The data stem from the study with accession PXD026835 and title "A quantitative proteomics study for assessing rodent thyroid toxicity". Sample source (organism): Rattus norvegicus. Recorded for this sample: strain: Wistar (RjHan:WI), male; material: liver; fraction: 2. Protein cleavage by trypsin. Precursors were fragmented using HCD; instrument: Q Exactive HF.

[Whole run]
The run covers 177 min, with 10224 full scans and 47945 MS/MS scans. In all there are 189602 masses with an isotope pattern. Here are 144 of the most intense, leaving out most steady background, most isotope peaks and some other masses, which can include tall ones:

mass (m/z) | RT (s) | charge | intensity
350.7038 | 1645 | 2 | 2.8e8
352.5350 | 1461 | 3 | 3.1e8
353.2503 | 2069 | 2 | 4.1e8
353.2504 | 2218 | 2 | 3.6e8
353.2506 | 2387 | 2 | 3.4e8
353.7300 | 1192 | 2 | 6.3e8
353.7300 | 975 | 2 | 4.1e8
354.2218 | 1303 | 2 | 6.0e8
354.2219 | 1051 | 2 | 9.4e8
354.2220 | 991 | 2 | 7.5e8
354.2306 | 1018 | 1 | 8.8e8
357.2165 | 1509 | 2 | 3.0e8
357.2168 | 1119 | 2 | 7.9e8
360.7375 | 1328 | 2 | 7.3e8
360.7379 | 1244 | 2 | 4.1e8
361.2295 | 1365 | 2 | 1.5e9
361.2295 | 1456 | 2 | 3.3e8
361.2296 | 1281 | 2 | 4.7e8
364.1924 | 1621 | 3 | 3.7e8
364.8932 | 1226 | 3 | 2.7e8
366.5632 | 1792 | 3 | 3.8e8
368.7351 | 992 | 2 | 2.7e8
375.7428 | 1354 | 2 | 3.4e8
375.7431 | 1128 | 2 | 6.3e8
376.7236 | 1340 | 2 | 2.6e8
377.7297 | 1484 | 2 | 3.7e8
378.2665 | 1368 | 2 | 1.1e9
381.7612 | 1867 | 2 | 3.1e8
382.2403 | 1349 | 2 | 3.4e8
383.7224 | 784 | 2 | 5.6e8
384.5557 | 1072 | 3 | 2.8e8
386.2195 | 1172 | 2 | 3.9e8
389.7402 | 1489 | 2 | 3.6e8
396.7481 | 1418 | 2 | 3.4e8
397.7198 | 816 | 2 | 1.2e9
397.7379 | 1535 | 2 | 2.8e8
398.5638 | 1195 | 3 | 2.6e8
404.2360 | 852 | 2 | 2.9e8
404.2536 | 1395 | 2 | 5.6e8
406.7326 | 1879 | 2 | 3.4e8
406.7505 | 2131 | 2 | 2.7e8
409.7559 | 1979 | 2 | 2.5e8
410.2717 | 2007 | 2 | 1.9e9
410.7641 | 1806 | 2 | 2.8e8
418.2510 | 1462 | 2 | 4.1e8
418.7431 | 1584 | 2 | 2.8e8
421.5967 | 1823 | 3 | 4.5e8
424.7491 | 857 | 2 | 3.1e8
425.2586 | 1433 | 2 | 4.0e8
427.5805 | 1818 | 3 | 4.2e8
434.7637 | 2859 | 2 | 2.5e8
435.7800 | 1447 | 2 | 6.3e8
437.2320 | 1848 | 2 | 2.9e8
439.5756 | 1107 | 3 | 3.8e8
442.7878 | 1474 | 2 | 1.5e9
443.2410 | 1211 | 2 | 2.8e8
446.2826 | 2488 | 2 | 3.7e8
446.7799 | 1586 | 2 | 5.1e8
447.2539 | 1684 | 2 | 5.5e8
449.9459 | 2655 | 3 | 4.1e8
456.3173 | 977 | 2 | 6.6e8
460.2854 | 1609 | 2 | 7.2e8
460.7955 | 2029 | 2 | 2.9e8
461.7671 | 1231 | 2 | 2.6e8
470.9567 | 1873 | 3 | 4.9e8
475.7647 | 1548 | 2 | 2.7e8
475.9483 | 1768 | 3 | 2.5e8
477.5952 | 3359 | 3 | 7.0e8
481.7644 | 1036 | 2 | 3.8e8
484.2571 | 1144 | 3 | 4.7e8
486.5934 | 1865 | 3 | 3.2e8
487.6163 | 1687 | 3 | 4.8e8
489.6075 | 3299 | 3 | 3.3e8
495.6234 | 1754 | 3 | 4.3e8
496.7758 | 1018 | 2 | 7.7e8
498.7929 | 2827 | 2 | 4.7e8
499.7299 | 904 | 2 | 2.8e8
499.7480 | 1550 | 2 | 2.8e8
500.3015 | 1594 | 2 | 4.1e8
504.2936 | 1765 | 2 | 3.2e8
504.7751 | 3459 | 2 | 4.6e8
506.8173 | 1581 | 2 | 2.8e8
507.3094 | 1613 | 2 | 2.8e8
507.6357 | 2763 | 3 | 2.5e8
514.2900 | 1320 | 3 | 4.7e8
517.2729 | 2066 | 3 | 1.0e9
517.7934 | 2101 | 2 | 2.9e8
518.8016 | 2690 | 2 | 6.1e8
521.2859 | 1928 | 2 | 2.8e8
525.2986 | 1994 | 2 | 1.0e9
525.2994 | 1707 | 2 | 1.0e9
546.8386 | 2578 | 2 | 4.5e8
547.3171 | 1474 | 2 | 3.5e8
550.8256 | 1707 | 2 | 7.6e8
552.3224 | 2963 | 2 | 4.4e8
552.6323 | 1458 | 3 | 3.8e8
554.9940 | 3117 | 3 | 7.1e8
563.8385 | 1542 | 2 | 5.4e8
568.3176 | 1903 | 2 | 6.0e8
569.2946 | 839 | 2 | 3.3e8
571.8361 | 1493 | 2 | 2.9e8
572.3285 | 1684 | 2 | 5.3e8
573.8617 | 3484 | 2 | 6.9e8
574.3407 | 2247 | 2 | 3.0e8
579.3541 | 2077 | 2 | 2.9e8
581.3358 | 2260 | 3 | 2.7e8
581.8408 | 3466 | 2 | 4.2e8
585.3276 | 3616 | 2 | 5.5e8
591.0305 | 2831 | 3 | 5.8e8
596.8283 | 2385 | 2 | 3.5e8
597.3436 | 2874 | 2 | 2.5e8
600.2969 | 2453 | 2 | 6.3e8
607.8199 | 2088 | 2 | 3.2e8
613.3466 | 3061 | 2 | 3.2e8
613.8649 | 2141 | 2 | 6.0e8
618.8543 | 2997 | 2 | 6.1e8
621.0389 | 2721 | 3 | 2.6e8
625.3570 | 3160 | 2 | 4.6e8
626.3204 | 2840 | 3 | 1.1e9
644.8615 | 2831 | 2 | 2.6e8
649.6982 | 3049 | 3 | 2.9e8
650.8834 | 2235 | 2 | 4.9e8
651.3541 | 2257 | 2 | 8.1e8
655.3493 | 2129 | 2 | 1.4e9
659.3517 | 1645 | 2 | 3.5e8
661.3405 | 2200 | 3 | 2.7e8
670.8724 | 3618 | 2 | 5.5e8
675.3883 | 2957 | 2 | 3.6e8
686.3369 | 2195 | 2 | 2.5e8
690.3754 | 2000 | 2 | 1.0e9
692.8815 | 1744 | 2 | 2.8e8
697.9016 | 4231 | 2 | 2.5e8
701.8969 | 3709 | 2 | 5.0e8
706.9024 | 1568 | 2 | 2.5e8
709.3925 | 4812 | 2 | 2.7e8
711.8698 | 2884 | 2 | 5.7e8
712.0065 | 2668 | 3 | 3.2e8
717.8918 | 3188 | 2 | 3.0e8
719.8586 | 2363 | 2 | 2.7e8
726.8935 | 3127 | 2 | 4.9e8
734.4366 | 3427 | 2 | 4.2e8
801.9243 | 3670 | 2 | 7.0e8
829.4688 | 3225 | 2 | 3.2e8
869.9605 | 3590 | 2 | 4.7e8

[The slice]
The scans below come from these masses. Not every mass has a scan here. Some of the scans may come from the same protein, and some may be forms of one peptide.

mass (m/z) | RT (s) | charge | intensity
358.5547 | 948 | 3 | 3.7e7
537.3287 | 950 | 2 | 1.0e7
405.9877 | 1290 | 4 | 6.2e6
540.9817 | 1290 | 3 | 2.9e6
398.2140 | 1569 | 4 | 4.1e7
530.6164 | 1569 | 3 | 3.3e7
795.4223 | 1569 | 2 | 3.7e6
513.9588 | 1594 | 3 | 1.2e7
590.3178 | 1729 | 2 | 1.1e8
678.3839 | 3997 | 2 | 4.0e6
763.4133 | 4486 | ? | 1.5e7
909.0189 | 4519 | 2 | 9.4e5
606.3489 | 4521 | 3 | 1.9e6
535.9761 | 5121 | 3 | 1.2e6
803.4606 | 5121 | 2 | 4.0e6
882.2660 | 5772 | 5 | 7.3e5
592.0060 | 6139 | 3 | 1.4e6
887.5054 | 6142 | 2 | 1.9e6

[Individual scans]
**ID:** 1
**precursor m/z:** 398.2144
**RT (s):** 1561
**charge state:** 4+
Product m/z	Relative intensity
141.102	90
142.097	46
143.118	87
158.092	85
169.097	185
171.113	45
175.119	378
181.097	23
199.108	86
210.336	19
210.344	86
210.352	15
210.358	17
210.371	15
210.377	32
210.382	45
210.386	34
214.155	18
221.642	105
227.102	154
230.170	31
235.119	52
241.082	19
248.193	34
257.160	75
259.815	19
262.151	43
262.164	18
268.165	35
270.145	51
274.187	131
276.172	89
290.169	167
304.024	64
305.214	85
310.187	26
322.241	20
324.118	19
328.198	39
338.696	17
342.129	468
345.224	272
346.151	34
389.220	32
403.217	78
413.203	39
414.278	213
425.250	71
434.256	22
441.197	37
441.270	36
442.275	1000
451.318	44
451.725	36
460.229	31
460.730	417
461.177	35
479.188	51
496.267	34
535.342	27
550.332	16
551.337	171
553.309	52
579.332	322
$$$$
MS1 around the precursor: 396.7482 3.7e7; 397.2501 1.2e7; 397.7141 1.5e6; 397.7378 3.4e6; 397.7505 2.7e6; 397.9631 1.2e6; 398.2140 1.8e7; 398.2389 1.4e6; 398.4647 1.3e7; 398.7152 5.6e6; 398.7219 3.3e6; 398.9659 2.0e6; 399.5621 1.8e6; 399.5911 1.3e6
Assignments:
y(1) 175.119
y(2) 274.187
y(3) 345.224
b(1) 442.275
b(1)++ 221.642
b(2) 579.332
b(2)++ 290.169
b(3)++ 338.696
b(4)++ 403.217
b(5)++ 460.730
y(1)-NH3 158.092
y(2)-NH3 257.160
y(3)-NH3 328.198
y(4)-NH3 425.250
y(5)-H2O 553.309
b(5)-H2O++ 451.725
a(1) 414.278
a(2) 551.337
int(PA-CO) 141.102
int(AV-CO) 143.118
int(PA) 169.097
int(AV) 171.113
int(PE-CO) 199.108
int(PE) 227.102
int(HP) 235.119
int(PAV) 268.165
int(PED-H2O) 324.118
int(PED) 342.129
int(PEDV) 441.197
int(HPED) 479.188
cleaved tag 305.214
Ranking:
- [+304.2071]-HHPEDVEPAVR | firm, 99%
Source protein: Aldo-keto reductase family 1 member A1 (Akr1a1, P51635)

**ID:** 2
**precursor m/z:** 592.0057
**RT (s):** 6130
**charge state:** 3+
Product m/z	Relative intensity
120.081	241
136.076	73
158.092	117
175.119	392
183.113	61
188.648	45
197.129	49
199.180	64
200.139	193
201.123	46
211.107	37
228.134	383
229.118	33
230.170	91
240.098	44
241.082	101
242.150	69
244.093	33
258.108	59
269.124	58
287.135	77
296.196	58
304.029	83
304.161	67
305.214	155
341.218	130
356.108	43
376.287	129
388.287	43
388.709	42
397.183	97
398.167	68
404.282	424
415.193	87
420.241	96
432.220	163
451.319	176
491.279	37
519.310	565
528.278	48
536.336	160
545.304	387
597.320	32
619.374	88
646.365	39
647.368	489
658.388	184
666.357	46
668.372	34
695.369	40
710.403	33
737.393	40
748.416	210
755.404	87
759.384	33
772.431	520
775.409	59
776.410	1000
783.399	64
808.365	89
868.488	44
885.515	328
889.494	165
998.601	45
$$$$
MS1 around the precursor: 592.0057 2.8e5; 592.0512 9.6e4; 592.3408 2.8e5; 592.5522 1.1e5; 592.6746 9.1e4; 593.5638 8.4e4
Assignments:
y(1) 175.119
y(2) 304.161
y(3) 432.220
y(4) 545.304
y(5) 658.388
y(6) 772.431
y(7) 885.515
y(8) 998.601
b(1) 404.282
b(2) 519.310
b(3) 647.368
b(4) 776.410
b(5) 889.494
y(1)-NH3 158.092
y(2)-NH3 287.135
y(3)-NH3 415.193
y(4)-NH3 528.278
y(6)-NH3 755.404
y(7)-NH3 868.488
b(4)-NH3 759.384
a(1) 376.287
a(3) 619.374
a(4) 748.416
int(IN-CO) 200.139
int(IN) 228.134
int(QE-H2O) 240.098
int(IQ) 242.150
int(DQ) 244.093
int(QE) 258.108
int(IIN) 341.218
cleaved tag 305.214
Ranking:
- [+304.2071]-VDQEIINIIQER | firm, 99%
Source protein: NADH dehydrogenase [ubiquinone] 1 beta subcomplex subunit 10 (Ndufb10, A6HCX0)

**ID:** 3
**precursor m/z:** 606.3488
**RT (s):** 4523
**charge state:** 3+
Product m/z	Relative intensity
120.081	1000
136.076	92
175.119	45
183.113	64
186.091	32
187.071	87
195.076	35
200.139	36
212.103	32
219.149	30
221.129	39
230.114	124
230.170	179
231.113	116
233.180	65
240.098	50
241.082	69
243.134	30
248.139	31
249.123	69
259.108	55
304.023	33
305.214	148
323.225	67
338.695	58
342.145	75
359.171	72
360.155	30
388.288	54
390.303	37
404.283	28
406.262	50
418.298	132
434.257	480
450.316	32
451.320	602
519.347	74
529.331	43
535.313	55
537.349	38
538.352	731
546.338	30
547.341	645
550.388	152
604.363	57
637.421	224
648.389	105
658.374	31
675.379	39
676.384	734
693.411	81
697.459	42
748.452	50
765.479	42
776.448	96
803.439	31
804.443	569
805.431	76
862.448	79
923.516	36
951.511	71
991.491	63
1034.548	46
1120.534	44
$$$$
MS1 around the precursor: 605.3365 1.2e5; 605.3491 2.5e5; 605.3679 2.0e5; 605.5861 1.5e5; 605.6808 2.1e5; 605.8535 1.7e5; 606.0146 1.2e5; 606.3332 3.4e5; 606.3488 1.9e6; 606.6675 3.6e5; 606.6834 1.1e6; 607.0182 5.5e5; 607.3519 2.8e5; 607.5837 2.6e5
Assignments:
y(1) 451.320
y(2) 538.352
y(3) 637.421
y(4) 765.479
b(1) 434.257
b(2) 547.341
b(3) 676.384
b(4) 804.443
b(5) 951.511
y(4)-NH3 748.452
b(2)-H2O 529.331
b(3)-H2O 658.374
b(6)-H2O 1034.548
a(1) 406.262
a(2) 519.347
a(3) 648.389
a(4) 776.448
a(5) 923.516
int(TQ-H2O) 212.103
int(FT-CO) 221.129
int(TQ) 230.114
int(FT-H2O) 231.113
int(LE) 243.134
int(FT) 249.123
immonium F 120.081
cleaved tag 305.214
Ranking:
- [+304.2071]-ELEQFTQVSK[+304.2071] | firm, 99%
Source protein: NADH dehydrogenase [ubiquinone] 1 beta subcomplex subunit 10 (Ndufb10, A6HCX0)

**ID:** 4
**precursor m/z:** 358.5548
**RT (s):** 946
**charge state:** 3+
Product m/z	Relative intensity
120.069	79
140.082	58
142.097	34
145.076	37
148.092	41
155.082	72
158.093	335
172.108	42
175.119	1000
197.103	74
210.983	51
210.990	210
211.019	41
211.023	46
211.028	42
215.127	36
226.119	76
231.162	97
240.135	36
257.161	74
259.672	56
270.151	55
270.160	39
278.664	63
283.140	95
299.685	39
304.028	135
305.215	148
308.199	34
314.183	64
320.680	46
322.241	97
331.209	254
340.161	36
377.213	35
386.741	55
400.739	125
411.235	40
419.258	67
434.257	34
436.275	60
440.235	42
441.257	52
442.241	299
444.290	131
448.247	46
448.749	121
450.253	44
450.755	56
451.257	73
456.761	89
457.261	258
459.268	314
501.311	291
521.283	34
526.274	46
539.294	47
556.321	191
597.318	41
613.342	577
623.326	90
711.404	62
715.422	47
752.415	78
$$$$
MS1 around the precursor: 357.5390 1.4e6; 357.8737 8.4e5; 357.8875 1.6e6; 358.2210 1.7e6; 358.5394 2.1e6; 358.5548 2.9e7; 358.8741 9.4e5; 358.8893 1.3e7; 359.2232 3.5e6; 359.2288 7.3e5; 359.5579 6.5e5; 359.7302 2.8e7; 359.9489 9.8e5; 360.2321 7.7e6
Assignments:
y(1) 175.119
y(3) 331.209
y(4) 459.268
y(5) 556.321
y(5)++ 278.664
y(6) 613.342
b(1)++ 231.162
b(2)++ 259.672
b(3)++ 308.199
b(5)++ 400.739
y(1)-NH3 158.093
y(2)-NH3 257.161
y(3)-NH3 314.183
y(4)-H2O 441.257
y(4)-NH3 442.241
y(5)-NH3 539.294
y(5)-NH3++ 270.151
b(2)-NH3 501.311
b(3)-NH3++ 299.685
int(GP) 155.082
int(PQ) 226.119
int(GPQ) 283.140
int(GPQG) 340.161
cleaved tag 305.215
Ranking:
- [+304.2071]-RGPQGVR | firm, 99%
Source protein: Keratin, type I cytoskeletal 18 (Krt18, Q5BJY9) (or a close relative)

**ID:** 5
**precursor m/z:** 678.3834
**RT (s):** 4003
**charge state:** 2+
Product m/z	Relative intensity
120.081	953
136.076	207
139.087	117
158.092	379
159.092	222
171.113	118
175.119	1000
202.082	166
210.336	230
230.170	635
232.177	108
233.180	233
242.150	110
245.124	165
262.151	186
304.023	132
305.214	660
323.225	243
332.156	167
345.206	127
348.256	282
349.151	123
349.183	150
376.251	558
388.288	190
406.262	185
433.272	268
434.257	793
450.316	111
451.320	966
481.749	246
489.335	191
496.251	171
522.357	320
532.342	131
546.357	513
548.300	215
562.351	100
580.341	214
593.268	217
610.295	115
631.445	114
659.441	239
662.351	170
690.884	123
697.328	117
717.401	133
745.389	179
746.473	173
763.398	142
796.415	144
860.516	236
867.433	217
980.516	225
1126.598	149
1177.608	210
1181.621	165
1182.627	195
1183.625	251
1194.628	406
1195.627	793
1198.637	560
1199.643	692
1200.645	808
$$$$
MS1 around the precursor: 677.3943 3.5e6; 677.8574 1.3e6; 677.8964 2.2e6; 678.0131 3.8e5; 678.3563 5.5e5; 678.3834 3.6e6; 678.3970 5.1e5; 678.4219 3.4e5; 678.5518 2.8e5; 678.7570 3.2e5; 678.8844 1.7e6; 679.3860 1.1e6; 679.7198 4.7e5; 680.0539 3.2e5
Assignments:
y(1) 175.119
y(2) 262.151
y(3) 349.183
y(4) 496.251
y(5) 610.295
y(6) 697.328
y(8) 867.433
y(9) 980.516
b(1) 376.251
b(2) 489.335
b(3) 546.357
b(4) 659.441
b(5) 746.473
b(6) 860.516
y(1)-NH3 158.092
y(2)-NH3 245.124
y(3)-NH3 332.156
y(5)-NH3 593.268
a(1) 348.256
a(4) 631.445
int(SNF) 349.151
immonium F 120.081
cleaved tag 305.214
Ranking:
- [+304.2071]-ALGLSNFSSR | firm, 99%
Source protein: Aldo-keto reductase family 1 member A1 (Akr1a1, P51635)

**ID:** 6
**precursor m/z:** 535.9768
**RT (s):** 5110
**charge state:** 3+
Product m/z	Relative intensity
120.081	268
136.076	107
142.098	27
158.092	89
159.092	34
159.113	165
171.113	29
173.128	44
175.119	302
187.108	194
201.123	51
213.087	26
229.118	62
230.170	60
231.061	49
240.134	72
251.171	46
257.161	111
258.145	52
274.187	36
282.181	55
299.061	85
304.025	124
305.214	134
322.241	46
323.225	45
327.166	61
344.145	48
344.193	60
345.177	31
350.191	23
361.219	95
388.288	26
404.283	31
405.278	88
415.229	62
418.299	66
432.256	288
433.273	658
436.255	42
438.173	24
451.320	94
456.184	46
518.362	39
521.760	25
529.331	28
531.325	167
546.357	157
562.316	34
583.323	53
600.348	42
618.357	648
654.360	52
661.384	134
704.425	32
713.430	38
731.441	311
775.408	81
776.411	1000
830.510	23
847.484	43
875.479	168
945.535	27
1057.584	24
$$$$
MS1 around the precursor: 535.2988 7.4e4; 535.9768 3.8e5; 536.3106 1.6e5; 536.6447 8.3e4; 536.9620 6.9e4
Assignments:
y(1) 175.119
y(2) 274.187
y(3) 361.219
y(4) 432.256
y(5) 531.325
y(6) 618.357
y(7) 731.441
y(8) 830.510
y(9) 945.535
b(1) 433.273
b(2) 546.357
b(3) 661.384
b(4) 776.411
b(5) 875.479
y(1)-NH3 158.092
y(2)-NH3 257.161
y(3)-NH3 344.193
y(4)-NH3 415.229
y(6)-H2O 600.348
y(7)-H2O 713.430
b(2)-NH3 529.331
b(7)-H2O 1057.584
a(1) 405.278
a(2) 518.362
a(5) 847.484
int(SV-CO) 159.113
int(VA) 171.113
int(LS-CO) 173.128
int(SV) 187.108
int(LS) 201.123
int(ID) 229.118
int(DD) 231.061
int(SVA-H2O) 240.134
int(SVA) 258.145
int(IDD) 344.145
int(SVAS) 345.177
cleaved tag 305.214
Ranking:
- [+304.2071]-QIDDVLSVASVR | firm, 99%
Source protein: Aldo-keto reductase family 1 member A1 (Akr1a1, P51635)

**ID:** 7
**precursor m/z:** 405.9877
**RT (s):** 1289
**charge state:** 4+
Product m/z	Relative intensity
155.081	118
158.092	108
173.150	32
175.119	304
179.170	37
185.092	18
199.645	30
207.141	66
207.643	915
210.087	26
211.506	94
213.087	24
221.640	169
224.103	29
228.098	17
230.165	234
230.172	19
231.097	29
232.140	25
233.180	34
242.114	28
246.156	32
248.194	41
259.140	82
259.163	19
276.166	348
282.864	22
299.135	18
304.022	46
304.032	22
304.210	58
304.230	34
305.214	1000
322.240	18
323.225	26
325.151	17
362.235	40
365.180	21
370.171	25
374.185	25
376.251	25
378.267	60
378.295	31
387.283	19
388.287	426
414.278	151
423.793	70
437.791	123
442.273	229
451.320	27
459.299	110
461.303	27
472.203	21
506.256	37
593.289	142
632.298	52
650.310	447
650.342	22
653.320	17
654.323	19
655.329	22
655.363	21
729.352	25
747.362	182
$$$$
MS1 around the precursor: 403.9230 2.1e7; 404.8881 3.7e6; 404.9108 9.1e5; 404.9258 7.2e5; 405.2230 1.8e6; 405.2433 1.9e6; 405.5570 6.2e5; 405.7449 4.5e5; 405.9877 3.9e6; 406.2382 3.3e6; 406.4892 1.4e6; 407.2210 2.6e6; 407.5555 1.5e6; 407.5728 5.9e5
Assignments:
y(1) 175.119
y(2) 276.166
y(4) 506.256
y(5) 593.289
y(6) 650.310
y(7) 747.362
y(7)++ 374.185
b(1) 442.273
b(1)++ 221.640
b(2)++ 437.791
y(1)-NH3 158.092
y(2)-NH3 259.140
y(6)-H2O 632.298
y(7)-H2O 729.352
y(7)-H2O++ 365.180
a(1) 414.278
int(PGS-H2O) 224.103
int(PGS) 242.114
int(PGSTE) 472.203
cleaved tag 305.214
Ranking:
- [+304.2071]-HK[+304.2071]PGSTETR | firm, 99%
Source protein: Lupus La protein homolog (Ssb, P38656)

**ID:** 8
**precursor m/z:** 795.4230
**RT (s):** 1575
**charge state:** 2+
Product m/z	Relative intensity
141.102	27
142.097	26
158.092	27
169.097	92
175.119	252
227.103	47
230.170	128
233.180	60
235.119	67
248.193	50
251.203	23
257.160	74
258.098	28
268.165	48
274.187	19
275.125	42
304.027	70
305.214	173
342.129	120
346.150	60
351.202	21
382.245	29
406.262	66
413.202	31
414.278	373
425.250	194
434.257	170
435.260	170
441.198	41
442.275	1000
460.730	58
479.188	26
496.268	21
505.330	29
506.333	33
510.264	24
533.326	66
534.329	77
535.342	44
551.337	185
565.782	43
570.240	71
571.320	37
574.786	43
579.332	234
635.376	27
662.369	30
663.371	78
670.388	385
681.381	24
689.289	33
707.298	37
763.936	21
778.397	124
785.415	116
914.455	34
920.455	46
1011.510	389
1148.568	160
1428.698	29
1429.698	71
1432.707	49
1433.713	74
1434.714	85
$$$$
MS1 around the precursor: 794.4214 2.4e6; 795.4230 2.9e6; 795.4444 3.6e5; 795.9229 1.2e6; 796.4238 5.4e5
Same neutral mass as scan 1, in a different charge state and at about the same time. Shared peaks include that scan's b(1), b(2), b(5)++, y(1) and y(2).
Assignments:
y(1) 175.119
y(2) 274.187
y(5) 571.320
y(6) 670.388
y(7) 785.415
y(8) 914.455
y(9) 1011.510
b(1) 442.275
b(2) 579.332
b(5) 920.455
b(5)++ 460.730
b(6)++ 510.264
b(7) 1148.568
b(7)++ 574.786
y(1)-NH3 158.092
y(2)-NH3 257.160
y(4)-NH3 425.250
b(7)-H2O++ 565.782
a(1) 414.278
a(2) 551.337
int(PA-CO) 141.102
int(PA) 169.097
int(PE) 227.103
int(HP) 235.119
int(PAV) 268.165
int(PED) 342.129
int(PEDV) 441.198
int(HPED) 479.188
int(PEDVE) 570.240
cleaved tag 305.214
Ranking:
- [+304.2071]-HHPEDVEPAVR | firm, 99%
Source protein: Aldo-keto reductase family 1 member A1 (Akr1a1, P51635)

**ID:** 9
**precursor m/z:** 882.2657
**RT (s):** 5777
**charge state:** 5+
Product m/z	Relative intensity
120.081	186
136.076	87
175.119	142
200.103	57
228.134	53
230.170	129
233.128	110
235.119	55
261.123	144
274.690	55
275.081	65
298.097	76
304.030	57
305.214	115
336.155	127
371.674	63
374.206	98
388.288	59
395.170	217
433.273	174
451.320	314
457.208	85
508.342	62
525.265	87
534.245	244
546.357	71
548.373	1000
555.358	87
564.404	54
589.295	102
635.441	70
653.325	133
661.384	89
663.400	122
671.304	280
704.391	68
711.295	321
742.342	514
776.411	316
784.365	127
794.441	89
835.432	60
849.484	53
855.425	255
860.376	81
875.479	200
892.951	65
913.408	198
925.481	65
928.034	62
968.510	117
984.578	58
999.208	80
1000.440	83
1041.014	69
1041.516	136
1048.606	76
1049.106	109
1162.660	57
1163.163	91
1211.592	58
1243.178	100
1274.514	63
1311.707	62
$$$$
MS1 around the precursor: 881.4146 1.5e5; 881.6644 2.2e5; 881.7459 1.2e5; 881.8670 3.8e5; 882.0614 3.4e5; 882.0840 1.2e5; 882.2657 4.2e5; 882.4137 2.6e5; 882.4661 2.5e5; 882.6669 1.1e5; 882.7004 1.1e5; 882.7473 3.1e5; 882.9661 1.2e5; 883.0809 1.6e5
Assignments:
y(1) 175.119
y(4) 534.245
y(5) 671.304
y(5)++ 336.155
y(6) 742.342
y(6)++ 371.674
y(7) 855.425
y(8) 968.510
y(10) 1211.592
b(1) 433.273
b(2) 546.357
b(3) 661.384
b(4) 776.411
b(5) 875.479
b(15)++ 928.034
b(16)++ 984.578
b(17)++ 1048.606
b(19)++ 1162.660
int(PYL) 374.206
immonium Y 136.076
cleaved tag 305.214
b(17)++ isotope 1049.106
b(19)++ isotope 1163.163
Ranking:
- [+304.2071]-QIDDVLSVASVRPAVLQVEC[+57.0215]HPYLAQNELIAHC[+57.0215]QAR via the M+3 peak | good, 90%
Source protein: Aldo-keto reductase family 1 member A1 (Akr1a1, P51635)

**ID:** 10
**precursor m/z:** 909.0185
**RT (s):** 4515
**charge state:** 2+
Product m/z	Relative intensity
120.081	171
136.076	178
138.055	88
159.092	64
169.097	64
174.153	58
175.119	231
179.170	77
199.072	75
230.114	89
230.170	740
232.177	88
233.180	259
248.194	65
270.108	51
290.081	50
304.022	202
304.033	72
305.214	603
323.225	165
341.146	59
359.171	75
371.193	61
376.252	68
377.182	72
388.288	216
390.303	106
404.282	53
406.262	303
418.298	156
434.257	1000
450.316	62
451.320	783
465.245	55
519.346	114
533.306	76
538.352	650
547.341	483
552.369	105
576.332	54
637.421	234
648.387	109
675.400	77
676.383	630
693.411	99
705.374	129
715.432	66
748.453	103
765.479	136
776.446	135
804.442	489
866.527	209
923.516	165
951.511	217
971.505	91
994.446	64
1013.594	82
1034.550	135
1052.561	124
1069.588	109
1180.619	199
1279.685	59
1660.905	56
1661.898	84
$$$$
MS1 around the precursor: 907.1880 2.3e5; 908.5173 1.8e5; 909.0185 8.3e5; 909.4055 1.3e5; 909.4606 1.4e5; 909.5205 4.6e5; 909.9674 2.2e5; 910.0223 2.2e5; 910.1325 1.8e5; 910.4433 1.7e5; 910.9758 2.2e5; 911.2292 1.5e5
Same neutral mass as scan 3, at another charge and at about the same time. Recurring here: scan 3's b(2), b(3), b(4), b(5), y(1), y(2), y(3) and y(4).
Assignments:
y(1) 451.320
y(2) 538.352
y(3) 637.421
y(4) 765.479
y(5) 866.527
y(6) 1013.594
b(1) 434.257
b(2) 547.341
b(3) 676.383
b(4) 804.442
b(5) 951.511
b(6) 1052.561
b(7) 1180.619
b(8) 1279.685
y(4)-NH3 748.453
b(6)-H2O 1034.550
a(1) 406.262
a(2) 519.346
a(3) 648.387
a(4) 776.446
a(5) 923.516
int(TQ) 230.114
int(QFT-H2O) 359.171
int(LEQ) 371.193
int(QFT) 377.182
immonium F 120.081
cleaved tag 305.214
Ranking:
- [+304.2071]-ELEQFTQVSK[+304.2071] | firm, 99%
Source protein: NADH dehydrogenase [ubiquinone] 1 beta subcomplex subunit 10 (Ndufb10, A6HCX0)

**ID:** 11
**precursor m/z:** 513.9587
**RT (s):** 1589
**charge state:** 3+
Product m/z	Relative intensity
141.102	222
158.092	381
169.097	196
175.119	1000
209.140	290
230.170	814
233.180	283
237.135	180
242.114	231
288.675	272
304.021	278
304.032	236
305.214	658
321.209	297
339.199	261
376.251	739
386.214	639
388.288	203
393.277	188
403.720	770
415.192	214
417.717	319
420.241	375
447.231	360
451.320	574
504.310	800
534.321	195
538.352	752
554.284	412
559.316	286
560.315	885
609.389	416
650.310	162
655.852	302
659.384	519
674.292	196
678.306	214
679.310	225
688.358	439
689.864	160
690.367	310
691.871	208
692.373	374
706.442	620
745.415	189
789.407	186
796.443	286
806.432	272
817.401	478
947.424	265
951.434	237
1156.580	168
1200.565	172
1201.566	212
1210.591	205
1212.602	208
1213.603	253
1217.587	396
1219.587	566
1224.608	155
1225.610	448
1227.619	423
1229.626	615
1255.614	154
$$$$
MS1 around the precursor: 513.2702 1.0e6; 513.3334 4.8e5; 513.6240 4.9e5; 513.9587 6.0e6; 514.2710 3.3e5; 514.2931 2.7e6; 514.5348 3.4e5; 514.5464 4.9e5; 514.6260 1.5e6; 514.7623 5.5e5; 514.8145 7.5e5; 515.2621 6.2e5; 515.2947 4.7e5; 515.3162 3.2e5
Assignments:
y(1) 451.320
y(2) 538.352
y(3) 609.389
y(4) 706.442
b(1) 420.241
b(2)++ 288.675
b(4)++ 417.717
b(2)-NH3 559.316
b(3)-NH3 688.358
b(4)-NH3 817.401
cleaved tag 305.214
Ranking:
- [+304.2071]-DREEPASK[+304.2071] | firm, 99%
Source protein: Lupus La protein homolog (Ssb, P38656)

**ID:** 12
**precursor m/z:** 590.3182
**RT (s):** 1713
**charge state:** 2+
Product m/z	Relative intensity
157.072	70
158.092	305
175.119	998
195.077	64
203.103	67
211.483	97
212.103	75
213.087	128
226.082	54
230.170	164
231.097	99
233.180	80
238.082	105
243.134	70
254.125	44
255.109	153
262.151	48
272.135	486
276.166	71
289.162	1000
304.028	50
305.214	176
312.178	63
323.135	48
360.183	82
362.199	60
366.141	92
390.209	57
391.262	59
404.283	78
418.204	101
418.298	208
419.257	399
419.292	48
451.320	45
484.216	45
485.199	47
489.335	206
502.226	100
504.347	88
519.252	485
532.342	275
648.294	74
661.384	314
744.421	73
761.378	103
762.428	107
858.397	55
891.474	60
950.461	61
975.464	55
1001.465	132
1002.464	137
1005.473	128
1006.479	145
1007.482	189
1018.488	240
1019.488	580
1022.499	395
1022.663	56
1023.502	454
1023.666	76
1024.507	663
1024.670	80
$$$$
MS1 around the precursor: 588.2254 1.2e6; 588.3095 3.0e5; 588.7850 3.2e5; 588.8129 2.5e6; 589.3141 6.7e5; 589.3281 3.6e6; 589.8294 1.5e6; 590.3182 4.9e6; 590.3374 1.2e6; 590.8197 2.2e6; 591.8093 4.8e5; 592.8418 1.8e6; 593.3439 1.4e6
Assignments:
y(1) 175.119
y(2) 289.162
y(3) 418.204
y(4) 519.252
y(5) 648.294
y(6) 761.378
b(1) 419.257
b(2) 532.342
b(3) 661.384
b(4) 762.428
b(5) 891.474
y(1)-NH3 158.092
y(2)-NH3 272.135
y(4)-NH3 502.226
b(4)-H2O 744.421
a(1) 391.262
a(2) 504.347
int(ET-CO) 203.103
int(ET-H2O) 213.087
int(ET) 231.097
int(LE) 243.134
cleaved tag 305.214
Ranking:
- [+304.2071]-NLETENR | firm, 99%
Source protein: Keratin, type I cytoskeletal 18 (Krt18, Q5BJY9) (or a close relative)

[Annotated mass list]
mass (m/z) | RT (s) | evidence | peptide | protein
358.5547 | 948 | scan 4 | [+304.2071]-RGPQGVR | Krt18 (or a close relative)
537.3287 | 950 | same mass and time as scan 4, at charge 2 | [+304.2071]-RGPQGVR | Krt18 (or a close relative)
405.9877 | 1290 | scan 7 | [+304.2071]-HK[+304.2071]PGSTETR | Ssb
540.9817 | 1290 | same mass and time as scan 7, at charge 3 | [+304.2071]-HK[+304.2071]PGSTETR | Ssb
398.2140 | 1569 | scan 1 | [+304.2071]-HHPEDVEPAVR | Akr1a1
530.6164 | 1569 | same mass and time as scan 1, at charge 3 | [+304.2071]-HHPEDVEPAVR | Akr1a1
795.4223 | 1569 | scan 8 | [+304.2071]-HHPEDVEPAVR | Akr1a1
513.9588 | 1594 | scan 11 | [+304.2071]-DREEPASK[+304.2071] | Ssb
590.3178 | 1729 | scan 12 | [+304.2071]-NLETENR | Krt18 (or a close relative)
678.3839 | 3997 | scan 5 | [+304.2071]-ALGLSNFSSR | Akr1a1
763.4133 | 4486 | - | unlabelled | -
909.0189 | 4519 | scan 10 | [+304.2071]-ELEQFTQVSK[+304.2071] | Ndufb10
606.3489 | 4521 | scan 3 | [+304.2071]-ELEQFTQVSK[+304.2071] | Ndufb10
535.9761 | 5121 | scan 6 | [+304.2071]-QIDDVLSVASVR | Akr1a1
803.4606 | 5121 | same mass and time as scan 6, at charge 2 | [+304.2071]-QIDDVLSVASVR | Akr1a1
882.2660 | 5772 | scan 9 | [+304.2071]-QIDDVLSVASVRPAVLQVEC[+57.0215]HPYLAQNELIAHC[+57.0215]QAR via the M+3 peak | Akr1a1
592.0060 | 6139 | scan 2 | [+304.2071]-VDQEIINIIQER | Ndufb10
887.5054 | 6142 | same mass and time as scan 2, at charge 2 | [+304.2071]-VDQEIINIIQER | Ndufb10

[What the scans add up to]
- Scans 1, 5, 6, 8 and 9: 4 peptides of Aldo-keto reductase family 1 member A1 (Akr1a1, P51635). These scans cover residues 86-96 and 158-203 of its 325 residues.
- Scans 2, 3 and 10: 2 peptides of NADH dehydrogenase [ubiquinone] 1 beta subcomplex subunit 10 (Ndufb10, A6HCX0). These scans cover residues 98-109 and 128-137 of its 176 residues.
- Scans 4 and 12: 2 peptides of Keratin, type I cytoskeletal 18 (Krt18, Q5BJY9). These scans cover residues 92-98 and 111-117 of its 423 residues.
- Scans 7 and 11: 2 peptides of Lupus La protein homolog (Ssb, P38656). These scans cover residues 215-223 and 397-404 of its 415 residues.